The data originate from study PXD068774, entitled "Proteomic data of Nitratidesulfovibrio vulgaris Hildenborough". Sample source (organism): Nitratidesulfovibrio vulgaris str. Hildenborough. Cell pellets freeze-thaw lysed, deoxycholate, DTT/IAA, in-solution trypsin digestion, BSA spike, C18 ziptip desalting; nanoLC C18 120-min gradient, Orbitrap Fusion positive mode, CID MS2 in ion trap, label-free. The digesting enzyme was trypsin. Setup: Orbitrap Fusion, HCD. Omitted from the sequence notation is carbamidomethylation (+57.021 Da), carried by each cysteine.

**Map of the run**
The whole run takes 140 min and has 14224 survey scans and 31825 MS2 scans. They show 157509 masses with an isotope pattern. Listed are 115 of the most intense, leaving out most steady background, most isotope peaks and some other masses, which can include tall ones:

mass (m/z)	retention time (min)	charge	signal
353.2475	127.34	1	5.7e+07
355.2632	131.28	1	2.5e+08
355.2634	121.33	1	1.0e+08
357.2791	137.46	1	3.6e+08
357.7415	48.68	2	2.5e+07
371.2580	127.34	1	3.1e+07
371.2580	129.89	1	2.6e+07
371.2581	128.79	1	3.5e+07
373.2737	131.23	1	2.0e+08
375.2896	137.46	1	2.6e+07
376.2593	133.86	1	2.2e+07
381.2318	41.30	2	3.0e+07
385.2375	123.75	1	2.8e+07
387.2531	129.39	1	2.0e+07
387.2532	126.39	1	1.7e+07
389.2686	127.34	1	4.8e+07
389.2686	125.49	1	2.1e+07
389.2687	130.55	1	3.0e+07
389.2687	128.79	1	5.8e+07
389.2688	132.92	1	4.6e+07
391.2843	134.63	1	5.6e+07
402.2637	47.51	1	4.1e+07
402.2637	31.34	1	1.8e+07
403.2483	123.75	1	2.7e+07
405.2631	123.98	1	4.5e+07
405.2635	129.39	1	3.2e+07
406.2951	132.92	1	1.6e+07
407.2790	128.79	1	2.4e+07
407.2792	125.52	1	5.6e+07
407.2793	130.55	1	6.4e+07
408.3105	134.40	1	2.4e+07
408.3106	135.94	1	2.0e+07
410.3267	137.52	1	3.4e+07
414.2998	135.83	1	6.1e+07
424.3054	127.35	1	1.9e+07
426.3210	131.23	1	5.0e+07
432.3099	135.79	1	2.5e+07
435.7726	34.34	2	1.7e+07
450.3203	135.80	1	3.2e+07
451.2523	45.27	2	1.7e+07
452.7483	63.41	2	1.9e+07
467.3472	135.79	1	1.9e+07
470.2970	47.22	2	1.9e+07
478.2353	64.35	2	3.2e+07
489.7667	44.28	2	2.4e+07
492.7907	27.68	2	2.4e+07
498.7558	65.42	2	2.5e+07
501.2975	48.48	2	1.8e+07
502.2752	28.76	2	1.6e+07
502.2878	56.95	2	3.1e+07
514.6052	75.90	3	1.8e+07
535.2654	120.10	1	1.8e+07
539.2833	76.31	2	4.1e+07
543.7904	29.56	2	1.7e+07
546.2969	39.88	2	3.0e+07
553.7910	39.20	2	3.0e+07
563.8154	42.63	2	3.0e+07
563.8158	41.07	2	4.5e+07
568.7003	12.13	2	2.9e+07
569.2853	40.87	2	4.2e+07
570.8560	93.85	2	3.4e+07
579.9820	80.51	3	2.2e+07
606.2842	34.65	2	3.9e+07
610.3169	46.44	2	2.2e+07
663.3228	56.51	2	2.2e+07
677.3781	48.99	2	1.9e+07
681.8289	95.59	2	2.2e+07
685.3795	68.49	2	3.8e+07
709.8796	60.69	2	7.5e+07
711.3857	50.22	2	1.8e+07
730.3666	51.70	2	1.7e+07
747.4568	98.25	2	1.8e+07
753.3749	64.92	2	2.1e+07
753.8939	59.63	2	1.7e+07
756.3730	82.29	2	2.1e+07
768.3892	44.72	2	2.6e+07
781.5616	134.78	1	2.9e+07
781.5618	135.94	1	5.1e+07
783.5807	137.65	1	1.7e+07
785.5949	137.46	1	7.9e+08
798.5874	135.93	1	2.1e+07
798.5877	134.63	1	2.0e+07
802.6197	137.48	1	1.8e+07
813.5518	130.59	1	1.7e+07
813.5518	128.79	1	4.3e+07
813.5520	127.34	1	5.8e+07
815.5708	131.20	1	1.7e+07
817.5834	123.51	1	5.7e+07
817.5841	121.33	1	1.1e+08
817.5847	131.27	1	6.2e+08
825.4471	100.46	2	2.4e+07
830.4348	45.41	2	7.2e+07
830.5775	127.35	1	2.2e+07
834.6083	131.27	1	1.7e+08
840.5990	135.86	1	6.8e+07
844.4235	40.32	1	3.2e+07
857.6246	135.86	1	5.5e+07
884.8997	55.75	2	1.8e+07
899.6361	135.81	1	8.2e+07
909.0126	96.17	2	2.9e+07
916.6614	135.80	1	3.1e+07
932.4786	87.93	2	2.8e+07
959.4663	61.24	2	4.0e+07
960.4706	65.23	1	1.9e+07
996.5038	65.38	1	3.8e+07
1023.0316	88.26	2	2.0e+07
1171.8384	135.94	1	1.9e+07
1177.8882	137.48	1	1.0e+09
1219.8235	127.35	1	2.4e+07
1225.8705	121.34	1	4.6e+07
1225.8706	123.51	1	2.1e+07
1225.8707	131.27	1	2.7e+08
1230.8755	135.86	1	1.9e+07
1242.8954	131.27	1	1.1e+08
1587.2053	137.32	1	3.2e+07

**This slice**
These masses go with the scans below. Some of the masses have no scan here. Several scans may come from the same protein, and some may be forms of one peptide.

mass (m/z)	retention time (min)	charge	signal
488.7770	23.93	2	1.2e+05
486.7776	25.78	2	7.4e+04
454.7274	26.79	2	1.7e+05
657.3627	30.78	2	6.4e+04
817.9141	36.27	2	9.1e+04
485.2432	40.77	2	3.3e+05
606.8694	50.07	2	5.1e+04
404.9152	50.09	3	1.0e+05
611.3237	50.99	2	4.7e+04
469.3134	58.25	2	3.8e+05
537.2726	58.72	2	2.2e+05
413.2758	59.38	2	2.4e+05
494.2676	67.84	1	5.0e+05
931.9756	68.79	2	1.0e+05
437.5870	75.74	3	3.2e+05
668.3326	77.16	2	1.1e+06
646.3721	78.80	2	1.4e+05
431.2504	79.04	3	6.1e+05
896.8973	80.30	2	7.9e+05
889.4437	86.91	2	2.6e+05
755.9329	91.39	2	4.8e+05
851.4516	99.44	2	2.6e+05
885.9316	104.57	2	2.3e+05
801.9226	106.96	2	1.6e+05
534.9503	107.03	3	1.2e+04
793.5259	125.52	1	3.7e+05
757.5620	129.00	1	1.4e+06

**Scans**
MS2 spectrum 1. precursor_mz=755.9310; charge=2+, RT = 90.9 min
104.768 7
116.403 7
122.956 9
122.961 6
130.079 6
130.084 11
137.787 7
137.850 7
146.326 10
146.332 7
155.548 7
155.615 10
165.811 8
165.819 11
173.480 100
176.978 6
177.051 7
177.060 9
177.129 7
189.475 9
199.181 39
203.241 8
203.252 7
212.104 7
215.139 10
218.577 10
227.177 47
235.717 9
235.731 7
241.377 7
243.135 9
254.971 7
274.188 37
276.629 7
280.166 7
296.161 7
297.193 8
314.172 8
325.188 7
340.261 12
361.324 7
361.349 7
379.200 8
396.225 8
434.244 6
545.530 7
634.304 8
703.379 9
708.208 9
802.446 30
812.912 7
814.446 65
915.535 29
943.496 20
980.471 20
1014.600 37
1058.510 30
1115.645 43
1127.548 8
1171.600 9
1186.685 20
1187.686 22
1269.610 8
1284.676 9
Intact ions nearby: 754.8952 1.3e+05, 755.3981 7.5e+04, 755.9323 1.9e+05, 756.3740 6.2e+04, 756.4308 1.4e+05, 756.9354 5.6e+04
Best candidate: LILLDEPGTGLDVR, 90%
Peaks accounted for: y2 274.188; y8 814.446; y9 943.496; y10 1058.510; y11 1171.600; y12 1284.676; b2 227.177; b3 340.261; a2 199.181

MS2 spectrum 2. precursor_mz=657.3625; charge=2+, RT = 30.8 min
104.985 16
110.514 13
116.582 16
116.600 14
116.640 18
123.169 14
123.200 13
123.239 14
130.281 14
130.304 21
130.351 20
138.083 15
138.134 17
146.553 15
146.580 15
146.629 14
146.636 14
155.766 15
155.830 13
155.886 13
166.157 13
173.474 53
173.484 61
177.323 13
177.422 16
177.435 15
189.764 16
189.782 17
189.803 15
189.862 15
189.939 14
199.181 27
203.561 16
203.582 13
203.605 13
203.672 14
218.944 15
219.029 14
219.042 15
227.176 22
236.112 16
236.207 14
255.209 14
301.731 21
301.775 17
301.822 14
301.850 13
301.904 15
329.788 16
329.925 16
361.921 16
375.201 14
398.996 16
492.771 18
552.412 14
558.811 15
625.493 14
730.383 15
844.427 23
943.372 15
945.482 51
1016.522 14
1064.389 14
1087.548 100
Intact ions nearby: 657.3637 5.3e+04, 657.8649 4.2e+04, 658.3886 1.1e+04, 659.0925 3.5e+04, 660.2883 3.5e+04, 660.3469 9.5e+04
Best candidate: IIAATNQNLAER, 99%
Peaks accounted for: y3 375.201; y6 730.383; y7 844.427; y8 945.482; y9 1016.522; y10 1087.548; b2 227.176; a2 199.181

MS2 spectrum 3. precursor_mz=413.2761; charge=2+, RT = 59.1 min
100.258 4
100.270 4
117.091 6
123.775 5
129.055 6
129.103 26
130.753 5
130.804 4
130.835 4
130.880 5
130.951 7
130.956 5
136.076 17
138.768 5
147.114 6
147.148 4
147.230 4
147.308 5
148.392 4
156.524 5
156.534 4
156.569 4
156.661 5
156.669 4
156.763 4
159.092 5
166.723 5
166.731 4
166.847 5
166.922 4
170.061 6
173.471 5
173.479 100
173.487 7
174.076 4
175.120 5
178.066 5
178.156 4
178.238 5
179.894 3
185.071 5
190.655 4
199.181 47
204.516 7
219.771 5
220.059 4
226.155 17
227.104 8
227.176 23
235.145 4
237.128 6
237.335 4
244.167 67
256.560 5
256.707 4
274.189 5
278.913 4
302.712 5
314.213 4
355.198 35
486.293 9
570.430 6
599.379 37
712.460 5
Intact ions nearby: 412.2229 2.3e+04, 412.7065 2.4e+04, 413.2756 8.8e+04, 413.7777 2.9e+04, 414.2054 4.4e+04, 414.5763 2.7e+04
Best candidate: LLLLEPK, 99%
Peaks accounted for: y1 147.114; y2 244.167; y4 486.293; y5 599.379; y6 712.460; b2 227.176; y1-H2O 129.103; y2-H2O 226.155; y3-H2O 355.198; a2 199.181

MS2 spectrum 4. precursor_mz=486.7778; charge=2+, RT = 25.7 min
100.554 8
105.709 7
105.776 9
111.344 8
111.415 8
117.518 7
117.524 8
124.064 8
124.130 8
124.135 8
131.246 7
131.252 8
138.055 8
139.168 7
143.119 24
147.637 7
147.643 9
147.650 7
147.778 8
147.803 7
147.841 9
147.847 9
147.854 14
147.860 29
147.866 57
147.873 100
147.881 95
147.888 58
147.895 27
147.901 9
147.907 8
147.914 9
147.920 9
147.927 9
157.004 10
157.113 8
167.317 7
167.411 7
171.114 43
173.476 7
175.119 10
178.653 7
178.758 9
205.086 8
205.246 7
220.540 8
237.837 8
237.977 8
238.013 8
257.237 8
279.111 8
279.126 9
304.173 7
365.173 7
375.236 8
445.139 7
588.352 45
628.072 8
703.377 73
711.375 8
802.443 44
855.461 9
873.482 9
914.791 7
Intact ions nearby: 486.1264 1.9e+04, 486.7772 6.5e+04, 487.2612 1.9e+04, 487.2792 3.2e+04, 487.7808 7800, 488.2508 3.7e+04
Best candidate: not identified

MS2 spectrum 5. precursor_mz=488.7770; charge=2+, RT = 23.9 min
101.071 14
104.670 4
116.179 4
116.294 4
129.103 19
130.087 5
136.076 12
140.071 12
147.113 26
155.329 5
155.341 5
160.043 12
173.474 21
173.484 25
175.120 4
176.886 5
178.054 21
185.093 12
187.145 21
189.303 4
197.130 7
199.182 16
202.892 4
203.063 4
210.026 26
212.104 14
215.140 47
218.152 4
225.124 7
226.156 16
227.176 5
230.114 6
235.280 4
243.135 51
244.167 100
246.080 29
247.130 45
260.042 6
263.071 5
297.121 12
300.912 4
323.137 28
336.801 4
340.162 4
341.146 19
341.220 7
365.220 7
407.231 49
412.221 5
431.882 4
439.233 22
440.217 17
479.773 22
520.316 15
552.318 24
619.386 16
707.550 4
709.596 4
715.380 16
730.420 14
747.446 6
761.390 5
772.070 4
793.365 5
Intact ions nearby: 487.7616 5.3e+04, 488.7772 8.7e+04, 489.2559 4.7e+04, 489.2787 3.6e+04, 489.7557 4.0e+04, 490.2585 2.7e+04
Best candidate: QTQVIYPK, 99%
Peaks accounted for: y1 147.113; y2 244.167; y3 407.231; y4 520.316; y5 619.386; y6 747.446; b2 230.114; y1-H2O 129.103; y1-NH3 130.087; y2-H2O 226.156; y6-NH3 730.420; b2-H2O 212.104; b3-H2O 340.162; b3-NH3 341.146; b4-H2O 439.233; b4-NH3 440.217; b5-H2O 552.318; b6-H2O 715.380; a1 101.071; prec-H2O 2+ 479.773; int. QVI 341.220; immonium Y 136.076

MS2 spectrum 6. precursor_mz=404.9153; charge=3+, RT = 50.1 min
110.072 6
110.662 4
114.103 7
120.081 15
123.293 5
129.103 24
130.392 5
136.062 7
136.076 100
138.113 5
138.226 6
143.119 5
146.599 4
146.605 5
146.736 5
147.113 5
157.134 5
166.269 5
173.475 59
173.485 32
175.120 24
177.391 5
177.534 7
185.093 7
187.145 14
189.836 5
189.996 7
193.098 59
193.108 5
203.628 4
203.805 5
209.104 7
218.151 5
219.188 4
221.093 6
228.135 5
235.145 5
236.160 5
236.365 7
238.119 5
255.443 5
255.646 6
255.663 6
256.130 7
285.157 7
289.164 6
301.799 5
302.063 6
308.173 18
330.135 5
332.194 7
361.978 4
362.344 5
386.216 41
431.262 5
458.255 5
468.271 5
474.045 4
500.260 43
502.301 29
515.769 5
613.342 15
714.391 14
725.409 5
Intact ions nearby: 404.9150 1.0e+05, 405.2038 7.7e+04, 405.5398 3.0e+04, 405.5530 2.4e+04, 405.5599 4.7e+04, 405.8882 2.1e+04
Best candidate: IKPSATLAVNAK, 90%
Peaks accounted for: y1 147.113; y2 218.151; y3 332.194; y4 431.262; y5 502.301; y1-H2O 129.103

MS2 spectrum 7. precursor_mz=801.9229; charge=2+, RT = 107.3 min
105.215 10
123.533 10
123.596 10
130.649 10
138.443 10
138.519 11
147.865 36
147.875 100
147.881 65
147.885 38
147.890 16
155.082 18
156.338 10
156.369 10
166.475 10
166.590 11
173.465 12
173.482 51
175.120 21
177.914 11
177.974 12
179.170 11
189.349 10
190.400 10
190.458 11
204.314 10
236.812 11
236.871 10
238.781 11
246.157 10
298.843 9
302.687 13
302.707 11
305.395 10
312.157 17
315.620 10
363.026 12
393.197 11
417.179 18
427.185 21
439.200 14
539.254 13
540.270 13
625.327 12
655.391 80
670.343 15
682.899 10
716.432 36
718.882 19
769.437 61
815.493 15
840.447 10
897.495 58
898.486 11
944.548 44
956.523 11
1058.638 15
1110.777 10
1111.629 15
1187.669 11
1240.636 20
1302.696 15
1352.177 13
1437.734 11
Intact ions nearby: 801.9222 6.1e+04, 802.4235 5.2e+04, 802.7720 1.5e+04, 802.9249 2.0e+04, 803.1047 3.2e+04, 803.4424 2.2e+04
Best candidate: GPFDEIEVSEILVR, 90%
Peaks accounted for: y1 175.120; y6 716.432; y8 944.548; b2 155.082; b4 417.179

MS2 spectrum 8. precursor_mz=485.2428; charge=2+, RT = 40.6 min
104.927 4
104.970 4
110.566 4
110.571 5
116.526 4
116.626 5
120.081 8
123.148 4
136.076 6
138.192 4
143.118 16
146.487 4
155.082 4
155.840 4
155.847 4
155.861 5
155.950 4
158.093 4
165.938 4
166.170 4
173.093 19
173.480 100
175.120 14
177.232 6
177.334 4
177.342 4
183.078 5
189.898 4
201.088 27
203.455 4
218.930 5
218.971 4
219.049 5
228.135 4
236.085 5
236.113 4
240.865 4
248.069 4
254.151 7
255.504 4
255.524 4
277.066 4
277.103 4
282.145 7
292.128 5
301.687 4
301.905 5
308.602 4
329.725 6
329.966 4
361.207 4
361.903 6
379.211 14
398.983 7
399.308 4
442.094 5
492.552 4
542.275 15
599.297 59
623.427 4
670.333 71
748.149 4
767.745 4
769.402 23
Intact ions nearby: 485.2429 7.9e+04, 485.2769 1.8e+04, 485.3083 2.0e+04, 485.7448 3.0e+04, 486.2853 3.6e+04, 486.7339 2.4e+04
Best candidate: EAVAGYFGR, 99%
Peaks accounted for: y1 175.120; y3 379.211; y4 542.275; y5 599.297; y6 670.333; y7 769.402; b2 201.088; y1-NH3 158.093; b2-H2O 183.078; b3-H2O 282.145; a2 173.093; int. VAG 228.135; int. AGY 292.128; immonium F 120.081; immonium Y 136.076

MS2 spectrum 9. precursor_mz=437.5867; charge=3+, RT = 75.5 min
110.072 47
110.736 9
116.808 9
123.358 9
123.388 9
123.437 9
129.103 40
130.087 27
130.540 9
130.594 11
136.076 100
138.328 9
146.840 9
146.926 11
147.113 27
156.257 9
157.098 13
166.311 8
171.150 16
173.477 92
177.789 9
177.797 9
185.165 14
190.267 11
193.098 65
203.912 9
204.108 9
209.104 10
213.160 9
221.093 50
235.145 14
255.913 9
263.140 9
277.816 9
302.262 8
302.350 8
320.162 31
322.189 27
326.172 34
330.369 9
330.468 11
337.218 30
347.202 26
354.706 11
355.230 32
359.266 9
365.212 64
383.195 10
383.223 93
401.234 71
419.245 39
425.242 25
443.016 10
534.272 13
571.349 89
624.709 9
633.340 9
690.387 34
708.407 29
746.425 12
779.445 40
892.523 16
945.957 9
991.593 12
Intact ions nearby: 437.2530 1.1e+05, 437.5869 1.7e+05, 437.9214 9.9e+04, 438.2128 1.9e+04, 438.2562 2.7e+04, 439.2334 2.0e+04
Best candidate: VGYVLAHPDLVK, 99%
Peaks accounted for: y1 147.113; y3 359.266; y5 571.349; y6 708.407; y6 2+ 354.706; y7 779.445; y8 892.523; y9 991.593; b2 157.098; b3 320.162; y1-NH3 130.087; y6-H2O 690.387; a2 129.103; int. LAH 322.189; int. PDL 326.172; int. PDLV 425.242; immonium H 110.072; immonium Y 136.076

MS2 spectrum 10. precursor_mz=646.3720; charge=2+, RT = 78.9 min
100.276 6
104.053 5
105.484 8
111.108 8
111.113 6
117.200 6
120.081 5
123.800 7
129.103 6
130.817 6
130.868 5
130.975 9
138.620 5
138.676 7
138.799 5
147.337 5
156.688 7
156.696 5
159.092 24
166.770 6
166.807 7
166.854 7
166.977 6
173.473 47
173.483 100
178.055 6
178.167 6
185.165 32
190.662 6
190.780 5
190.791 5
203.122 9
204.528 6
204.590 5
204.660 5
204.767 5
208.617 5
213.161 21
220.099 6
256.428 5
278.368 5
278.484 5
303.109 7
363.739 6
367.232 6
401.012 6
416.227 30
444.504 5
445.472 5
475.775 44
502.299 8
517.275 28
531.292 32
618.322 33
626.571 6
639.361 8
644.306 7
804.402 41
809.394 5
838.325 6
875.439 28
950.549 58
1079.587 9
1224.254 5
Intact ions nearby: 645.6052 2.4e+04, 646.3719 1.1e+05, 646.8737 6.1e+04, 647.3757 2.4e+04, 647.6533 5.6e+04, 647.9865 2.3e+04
Best candidate: VLEPTIHDLVR, 90%
Peaks accounted for: y4 502.299; y5 639.361; y8 950.549; y8 2+ 475.775; y9 1079.587; b2 213.161; y9-H2O 2+ 531.292; a2 185.165

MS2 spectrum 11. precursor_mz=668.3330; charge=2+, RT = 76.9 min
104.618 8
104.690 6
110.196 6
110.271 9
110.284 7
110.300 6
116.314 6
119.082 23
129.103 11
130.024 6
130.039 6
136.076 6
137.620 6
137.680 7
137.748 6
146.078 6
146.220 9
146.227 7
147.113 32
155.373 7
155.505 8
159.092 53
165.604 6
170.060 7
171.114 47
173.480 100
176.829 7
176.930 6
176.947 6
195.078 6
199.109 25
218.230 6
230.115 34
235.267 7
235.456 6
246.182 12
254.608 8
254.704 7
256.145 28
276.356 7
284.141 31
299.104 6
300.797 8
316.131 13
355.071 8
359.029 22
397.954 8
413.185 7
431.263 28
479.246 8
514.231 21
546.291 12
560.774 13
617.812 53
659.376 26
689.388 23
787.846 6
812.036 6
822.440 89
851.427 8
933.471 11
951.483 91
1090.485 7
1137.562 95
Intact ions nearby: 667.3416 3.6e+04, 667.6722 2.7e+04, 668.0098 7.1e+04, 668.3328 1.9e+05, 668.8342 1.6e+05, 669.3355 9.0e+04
Best candidate: TPWEYLDNAVK, 99%
Peaks accounted for: y1 147.113; y2 246.182; y4 431.263; y5 546.291; y6 659.376; y7 822.440; y8 951.483; y9 1137.562; y10 2+ 617.812; b2 199.109; b4 514.231; b9 1090.485; y1-H2O 129.103; y8-H2O 933.471; y9-NH3 2+ 560.774; a2 171.114; int. PW-CO 256.145; int. PW 284.141; int. WE 316.131; int. PWE 413.185; immonium Y 136.076; immonium W 159.092

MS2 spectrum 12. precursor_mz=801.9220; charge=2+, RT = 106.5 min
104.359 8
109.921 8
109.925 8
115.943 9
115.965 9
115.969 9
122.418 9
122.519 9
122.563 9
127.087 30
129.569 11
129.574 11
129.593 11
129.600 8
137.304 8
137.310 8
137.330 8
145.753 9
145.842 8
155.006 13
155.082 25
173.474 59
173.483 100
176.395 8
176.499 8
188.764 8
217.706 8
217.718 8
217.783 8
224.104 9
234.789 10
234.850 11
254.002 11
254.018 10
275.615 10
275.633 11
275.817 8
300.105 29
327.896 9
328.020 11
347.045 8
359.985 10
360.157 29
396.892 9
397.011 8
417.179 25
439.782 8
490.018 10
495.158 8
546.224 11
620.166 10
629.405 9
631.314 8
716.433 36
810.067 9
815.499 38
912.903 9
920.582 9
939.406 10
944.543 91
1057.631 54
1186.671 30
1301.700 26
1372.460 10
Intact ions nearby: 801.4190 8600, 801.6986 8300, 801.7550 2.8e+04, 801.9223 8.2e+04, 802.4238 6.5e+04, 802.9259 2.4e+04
Same precursor as scan 7. Recurring here: scan 7's b2, b4, y6 and y8.
Best candidate: GPFDEIEVSEILVR, 99%
Peaks accounted for: y5 629.405; y6 716.433; y7 815.499; y8 944.543; y9 1057.631; y10 1186.671; y11 1301.700; b2 155.082; b4 417.179; b5 546.224; a2 127.087; int. PFD 360.157

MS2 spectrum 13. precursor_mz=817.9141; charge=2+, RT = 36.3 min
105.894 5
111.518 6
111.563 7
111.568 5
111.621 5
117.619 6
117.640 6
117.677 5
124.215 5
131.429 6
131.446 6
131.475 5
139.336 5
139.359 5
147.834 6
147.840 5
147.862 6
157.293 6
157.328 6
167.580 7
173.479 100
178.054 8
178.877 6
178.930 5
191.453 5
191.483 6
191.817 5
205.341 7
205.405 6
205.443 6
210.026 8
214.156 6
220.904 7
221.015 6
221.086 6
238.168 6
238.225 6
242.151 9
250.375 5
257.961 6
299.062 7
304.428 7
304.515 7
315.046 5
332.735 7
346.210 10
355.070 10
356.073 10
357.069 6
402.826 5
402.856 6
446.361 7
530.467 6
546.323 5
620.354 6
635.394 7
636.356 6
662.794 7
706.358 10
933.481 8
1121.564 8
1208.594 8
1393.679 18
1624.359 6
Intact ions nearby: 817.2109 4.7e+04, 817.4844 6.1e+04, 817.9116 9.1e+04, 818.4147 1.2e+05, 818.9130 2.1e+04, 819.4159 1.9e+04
Best candidate: IQGQSTSNICSIAQK, 99%
Peaks accounted for: y3 346.210; y5 546.323; y6 706.358; y8 933.481; y10 1121.564; y11 1208.594; y13 1393.679; b2 242.151; a2 214.156

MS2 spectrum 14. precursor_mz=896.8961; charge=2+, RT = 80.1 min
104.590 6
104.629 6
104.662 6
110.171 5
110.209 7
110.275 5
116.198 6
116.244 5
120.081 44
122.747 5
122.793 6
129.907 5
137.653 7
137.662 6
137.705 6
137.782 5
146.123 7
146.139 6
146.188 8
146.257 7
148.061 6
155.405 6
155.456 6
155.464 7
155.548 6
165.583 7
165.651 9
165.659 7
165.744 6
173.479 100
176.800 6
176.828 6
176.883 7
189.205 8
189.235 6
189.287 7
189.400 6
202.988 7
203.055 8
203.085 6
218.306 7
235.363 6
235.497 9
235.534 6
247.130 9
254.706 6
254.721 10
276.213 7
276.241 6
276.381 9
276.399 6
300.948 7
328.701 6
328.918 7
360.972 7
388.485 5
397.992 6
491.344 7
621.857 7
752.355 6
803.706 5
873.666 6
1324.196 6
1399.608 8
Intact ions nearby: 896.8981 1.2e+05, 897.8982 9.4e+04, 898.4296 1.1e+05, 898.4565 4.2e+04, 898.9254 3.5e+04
Best candidate: LGLGGDGEAGGVDDADFVE, 60%
Peaks accounted for: y1 148.061; y2 247.130; b16 1399.608; b9-H2O 752.355; immonium F 120.081

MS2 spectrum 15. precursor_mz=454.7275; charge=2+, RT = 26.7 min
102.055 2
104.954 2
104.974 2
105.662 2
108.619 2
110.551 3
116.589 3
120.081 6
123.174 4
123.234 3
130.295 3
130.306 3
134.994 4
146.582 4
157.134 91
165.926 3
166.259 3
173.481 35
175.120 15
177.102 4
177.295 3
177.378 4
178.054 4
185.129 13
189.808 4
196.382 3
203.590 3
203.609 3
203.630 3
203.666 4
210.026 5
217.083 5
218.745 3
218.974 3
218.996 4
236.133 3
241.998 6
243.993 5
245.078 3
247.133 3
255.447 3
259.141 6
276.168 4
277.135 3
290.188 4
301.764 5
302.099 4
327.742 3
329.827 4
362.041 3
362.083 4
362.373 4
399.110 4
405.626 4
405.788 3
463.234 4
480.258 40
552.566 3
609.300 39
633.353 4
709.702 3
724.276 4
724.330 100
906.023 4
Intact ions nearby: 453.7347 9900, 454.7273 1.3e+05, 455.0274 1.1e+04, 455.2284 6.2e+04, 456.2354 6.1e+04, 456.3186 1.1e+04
Best candidate: AIDEGFTR, 99%
Peaks accounted for: y1 175.120; y2 276.168; y4 480.258; y5 609.300; y6 724.330; b2 185.129; y2-NH3 259.141; y4-NH3 463.234; a2 157.134; int. DE-CO 217.083; int. DE 245.078; int. DEG 302.099; immonium E 102.055; immonium F 120.081

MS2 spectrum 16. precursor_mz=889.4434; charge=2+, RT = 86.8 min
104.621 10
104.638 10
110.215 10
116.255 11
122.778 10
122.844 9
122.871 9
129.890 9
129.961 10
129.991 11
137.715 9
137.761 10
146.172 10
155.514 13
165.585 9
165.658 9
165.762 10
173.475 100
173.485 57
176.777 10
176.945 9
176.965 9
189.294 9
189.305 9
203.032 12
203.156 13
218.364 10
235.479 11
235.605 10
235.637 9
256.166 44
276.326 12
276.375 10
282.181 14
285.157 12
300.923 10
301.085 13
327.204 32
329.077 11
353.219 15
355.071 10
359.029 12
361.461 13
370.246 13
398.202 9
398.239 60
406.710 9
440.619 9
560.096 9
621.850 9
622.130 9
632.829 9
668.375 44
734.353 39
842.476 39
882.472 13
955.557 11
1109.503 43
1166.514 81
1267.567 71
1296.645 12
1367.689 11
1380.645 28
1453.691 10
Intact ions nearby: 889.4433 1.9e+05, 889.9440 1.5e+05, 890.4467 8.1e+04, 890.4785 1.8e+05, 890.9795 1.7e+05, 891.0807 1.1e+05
Best candidate: AALAALTGPYDAVEEMR, 90%
Peaks accounted for: y6 734.353; y9 1109.503; y10 1166.514; y11 1267.567; y12 1380.645; b3 256.166; b4 327.204; b5 398.239; a5 370.246

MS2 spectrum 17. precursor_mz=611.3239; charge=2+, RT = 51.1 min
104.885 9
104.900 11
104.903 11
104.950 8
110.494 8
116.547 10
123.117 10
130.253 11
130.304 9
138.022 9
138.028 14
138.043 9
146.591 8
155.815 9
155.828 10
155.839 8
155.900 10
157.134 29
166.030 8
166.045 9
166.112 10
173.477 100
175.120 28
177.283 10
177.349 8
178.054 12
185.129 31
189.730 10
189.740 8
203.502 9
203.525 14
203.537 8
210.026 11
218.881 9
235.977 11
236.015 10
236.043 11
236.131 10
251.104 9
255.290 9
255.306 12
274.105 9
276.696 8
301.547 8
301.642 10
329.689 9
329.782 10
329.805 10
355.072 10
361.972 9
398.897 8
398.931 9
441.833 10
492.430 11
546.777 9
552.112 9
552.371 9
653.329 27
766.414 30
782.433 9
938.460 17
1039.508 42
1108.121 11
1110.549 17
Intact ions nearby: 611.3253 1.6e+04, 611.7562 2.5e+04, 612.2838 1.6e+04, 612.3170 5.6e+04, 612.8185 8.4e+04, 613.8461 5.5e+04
Best candidate: no reliable match
A peptide near this m/z would explain some peaks: LATGDLSYIDR/2 at m/z 612.32, with y1 175.120; b2 185.129; y5 653.329; y6 766.414; y8 938.460; y9 1039.508; y10 1110.549

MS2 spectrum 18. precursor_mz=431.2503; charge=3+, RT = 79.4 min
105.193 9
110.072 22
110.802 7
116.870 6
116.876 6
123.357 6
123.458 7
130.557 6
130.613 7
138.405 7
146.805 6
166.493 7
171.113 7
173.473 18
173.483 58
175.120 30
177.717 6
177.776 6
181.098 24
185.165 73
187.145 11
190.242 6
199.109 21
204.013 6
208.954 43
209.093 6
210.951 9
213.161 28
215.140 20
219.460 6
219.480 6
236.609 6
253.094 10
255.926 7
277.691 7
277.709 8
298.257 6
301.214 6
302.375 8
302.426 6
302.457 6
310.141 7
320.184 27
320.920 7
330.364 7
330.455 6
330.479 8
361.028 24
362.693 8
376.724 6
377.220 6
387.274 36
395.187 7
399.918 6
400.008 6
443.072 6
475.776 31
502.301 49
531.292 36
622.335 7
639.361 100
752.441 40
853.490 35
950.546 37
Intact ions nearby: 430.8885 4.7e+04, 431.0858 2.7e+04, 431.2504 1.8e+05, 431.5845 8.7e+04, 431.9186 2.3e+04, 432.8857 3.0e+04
Same neutral mass as scan 10, in a different charge state and at about the same time. Recurring here: that scan's b2, y4, y5, y8 and y8 2+.
Best candidate: VLEPTIHDLVR, 99%
Peaks accounted for: y1 175.120; y3 387.274; y4 502.301; y5 639.361; y5 2+ 320.184; y6 752.441; y6 2+ 376.724; y7 853.490; y8 950.546; y8 2+ 475.776; b2 213.161; y5-NH3 622.335; y9-H2O 2+ 531.292; a2 185.165; int. PT-CO 171.113; int. PT-H2O 181.098; int. TI-CO 187.145; int. PT 199.109; int. TI 215.140; int. HD 253.094; immonium H 110.072

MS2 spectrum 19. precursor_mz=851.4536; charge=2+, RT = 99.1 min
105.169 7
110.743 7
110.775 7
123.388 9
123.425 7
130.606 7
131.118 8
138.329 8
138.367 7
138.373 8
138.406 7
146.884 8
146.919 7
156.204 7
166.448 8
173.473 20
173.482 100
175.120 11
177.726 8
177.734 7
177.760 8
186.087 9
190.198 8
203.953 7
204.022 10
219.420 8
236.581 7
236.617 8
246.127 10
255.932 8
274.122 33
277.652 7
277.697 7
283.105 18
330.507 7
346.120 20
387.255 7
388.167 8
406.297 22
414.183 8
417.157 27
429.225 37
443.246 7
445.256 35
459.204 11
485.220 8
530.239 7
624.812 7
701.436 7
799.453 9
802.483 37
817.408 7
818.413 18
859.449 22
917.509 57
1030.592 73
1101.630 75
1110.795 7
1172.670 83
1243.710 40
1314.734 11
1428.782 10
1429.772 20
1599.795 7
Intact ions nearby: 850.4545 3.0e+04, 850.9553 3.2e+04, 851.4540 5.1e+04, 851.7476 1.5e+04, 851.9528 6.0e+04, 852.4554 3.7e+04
Best candidate: LCNAAAALDTGLAALTR, 99%
Peaks accounted for: y1 175.120; y7 701.436; y8 802.483; y9 917.509; y10 1030.592; y11 1101.630; y12 1172.670; y13 1243.710; y14 1314.734; y15 1428.782; b2 274.122; b3 388.167; b4 459.204; b5 530.239; a2 246.127; int. NA 186.087; int. CNA 346.120; int. CNAA 417.157

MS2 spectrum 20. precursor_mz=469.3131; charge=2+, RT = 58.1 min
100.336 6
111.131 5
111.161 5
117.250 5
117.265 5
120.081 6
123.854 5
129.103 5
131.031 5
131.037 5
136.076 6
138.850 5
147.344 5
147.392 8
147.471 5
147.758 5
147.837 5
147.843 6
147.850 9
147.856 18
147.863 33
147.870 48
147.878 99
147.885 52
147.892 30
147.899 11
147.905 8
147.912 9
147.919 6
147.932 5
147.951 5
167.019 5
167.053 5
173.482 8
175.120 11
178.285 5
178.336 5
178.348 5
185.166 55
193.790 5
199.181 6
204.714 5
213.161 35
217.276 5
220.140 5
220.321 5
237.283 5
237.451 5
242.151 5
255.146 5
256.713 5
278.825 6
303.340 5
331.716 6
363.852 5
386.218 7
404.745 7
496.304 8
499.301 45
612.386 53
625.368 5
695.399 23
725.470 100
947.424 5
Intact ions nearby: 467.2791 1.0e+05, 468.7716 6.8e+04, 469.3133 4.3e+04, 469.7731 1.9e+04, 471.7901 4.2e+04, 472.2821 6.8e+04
Best candidate: LVILINPR, 99%
Peaks accounted for: y1 175.120; y3 386.218; y4 499.301; y5 612.386; y6 725.470; b2 213.161; y2-NH3 255.146; a2 185.166

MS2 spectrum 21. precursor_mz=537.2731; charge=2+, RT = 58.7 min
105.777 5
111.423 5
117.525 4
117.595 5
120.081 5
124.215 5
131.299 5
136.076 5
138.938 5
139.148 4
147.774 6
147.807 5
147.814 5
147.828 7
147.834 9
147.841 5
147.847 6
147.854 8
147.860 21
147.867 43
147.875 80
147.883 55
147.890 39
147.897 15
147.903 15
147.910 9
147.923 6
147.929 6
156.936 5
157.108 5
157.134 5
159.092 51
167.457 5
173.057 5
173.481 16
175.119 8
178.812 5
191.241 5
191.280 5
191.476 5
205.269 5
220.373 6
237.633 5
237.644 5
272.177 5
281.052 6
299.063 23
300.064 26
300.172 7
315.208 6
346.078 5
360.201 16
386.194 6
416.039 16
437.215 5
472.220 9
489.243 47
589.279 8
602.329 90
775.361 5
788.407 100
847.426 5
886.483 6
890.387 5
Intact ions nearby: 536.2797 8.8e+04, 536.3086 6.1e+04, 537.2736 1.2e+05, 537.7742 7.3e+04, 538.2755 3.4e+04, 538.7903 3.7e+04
Best candidate: DGLWLENAR, 99%
Peaks accounted for: y1 175.119; y3 360.201; y4 489.243; y5 602.329; y6 788.407; b2 173.057; b4 472.220; y1-H2O 157.108; y6-NH3 2+ 386.194; immonium W 159.092

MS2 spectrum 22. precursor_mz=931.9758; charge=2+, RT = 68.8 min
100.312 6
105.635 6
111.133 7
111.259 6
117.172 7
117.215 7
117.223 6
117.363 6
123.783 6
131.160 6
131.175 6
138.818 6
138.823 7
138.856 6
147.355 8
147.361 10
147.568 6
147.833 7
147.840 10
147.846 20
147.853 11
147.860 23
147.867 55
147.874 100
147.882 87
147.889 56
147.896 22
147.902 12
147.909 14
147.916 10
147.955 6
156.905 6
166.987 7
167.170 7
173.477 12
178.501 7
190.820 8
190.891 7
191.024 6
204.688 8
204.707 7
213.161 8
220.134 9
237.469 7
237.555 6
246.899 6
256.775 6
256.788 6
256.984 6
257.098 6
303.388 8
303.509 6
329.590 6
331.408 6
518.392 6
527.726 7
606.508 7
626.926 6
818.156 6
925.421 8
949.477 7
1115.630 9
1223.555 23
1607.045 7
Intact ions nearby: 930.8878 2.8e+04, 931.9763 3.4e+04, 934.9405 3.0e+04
Best candidate: VLLLNSPSNPTGACYTR, 60%
Peaks accounted for: y8 925.421; y11 1223.555; b2 213.161

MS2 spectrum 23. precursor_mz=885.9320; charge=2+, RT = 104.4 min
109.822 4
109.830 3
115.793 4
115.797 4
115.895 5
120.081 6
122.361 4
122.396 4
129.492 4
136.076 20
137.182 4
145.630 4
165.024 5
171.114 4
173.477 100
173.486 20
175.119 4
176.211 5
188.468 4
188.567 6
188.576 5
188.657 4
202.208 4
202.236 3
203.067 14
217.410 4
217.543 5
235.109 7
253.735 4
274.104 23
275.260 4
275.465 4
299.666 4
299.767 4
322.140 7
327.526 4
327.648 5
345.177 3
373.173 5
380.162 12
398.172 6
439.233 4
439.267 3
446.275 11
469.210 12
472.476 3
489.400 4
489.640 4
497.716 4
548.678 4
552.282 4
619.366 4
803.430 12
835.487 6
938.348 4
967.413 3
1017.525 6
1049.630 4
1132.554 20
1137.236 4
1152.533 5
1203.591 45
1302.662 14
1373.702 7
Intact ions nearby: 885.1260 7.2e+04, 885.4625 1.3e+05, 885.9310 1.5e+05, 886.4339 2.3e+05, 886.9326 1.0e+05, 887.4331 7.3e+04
Best candidate: FSYAVADDVLEDALSR, 99%
Peaks accounted for: y1 175.119; y4 446.275; y7 803.430; y9 1017.525; y10 1132.554; y11 1203.591; y12 1302.662; y13 1373.702; b2 235.109; b3 398.172; b4 469.210; b3-H2O 380.162; int. SYA 322.140; immonium F 120.081; immonium Y 136.076

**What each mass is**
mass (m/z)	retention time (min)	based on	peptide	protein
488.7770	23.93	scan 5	QTQVIYPK	tRNA (adenine(58)-N(1))-methyltransferase TrmI (Q726Q3)
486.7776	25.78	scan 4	no label	-
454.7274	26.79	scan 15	AIDEGFTR	aspB
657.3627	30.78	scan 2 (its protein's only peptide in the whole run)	IIAATNQNLAER	Sigma-54 dependent transcriptional regulator/response regulator (Q72A83) (rests on one peptide)
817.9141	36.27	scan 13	IQGQSTSNICSIAQK	aspB
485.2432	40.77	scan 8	EAVAGYFGR	aspB
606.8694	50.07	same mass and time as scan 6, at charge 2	IKPSATLAVNAK	aspB
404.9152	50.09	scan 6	IKPSATLAVNAK	aspB
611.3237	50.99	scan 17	no label	-
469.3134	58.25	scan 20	LVILINPR	tRNA (adenine(58)-N(1))-methyltransferase TrmI (Q726Q3)
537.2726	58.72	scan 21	DGLWLENAR	ltaE
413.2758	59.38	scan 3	LLLLEPK	ABC transporter, ATP-binding protein (Q72D80)
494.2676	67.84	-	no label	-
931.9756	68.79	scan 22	VLLLNSPSNPTGACYTR (uncertain)	aspB, if the peptide is right
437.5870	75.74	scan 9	VGYVLAHPDLVK	aspB
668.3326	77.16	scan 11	TPWEYLDNAVK	tRNA (adenine(58)-N(1))-methyltransferase TrmI (Q726Q3)
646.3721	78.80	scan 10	VLEPTIHDLVR	tRNA (adenine(58)-N(1))-methyltransferase TrmI (Q726Q3)
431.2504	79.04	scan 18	VLEPTIHDLVR	tRNA (adenine(58)-N(1))-methyltransferase TrmI (Q726Q3)
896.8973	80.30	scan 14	LGLGGDGEAGGVDDADFVE (uncertain)	tRNA (adenine(58)-N(1))-methyltransferase TrmI (Q726Q3), if the peptide is right
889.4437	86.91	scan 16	AALAALTGPYDAVEEMR	aspB
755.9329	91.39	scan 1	LILLDEPGTGLDVR	ABC transporter, ATP-binding protein (Q72D80)
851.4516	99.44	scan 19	LCNAAAALDTGLAALTR	ltaE
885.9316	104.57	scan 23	FSYAVADDVLEDALSR	aspB
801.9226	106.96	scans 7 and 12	GPFDEIEVSEILVR	tRNA (adenine(58)-N(1))-methyltransferase TrmI (Q726Q3)
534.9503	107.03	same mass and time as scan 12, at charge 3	GPFDEIEVSEILVR	tRNA (adenine(58)-N(1))-methyltransferase TrmI (Q726Q3)
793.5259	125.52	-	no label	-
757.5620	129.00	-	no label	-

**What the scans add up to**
- Scans 1 and 3: 2 peptides of ABC transporter, ATP-binding protein (DVU_1049, Q72D80). These scans cover residues 136-156 of its 216 residues.
- Scans 5, 7, 10, 11, 12, 18 and 20: 5 peptides of tRNA (adenine(58)-N(1))-methyltransferase TrmI (DVU_3053, Q726Q3). These scans cover residues 7-14, 59-69, 74-81, 173-183 and 211-224 of its 297 residues. Scan 14 may belong here too.
- Scans 6, 8, 9, 13, 15, 16 and 23: 7 peptides of Aminotransferase (aspB, Q725H3). These scans cover residues 10-21, 55-62, 74-82, 246-257, 262-293 and 368-383 of its 390 residues. Scan 22 may belong here too.
- Scans 19 and 21: 2 peptides of Threonine aldolase, low-specificity (ltaE, Q72AW2). These scans cover residues 174-190 and 250-258 of its 340 residues.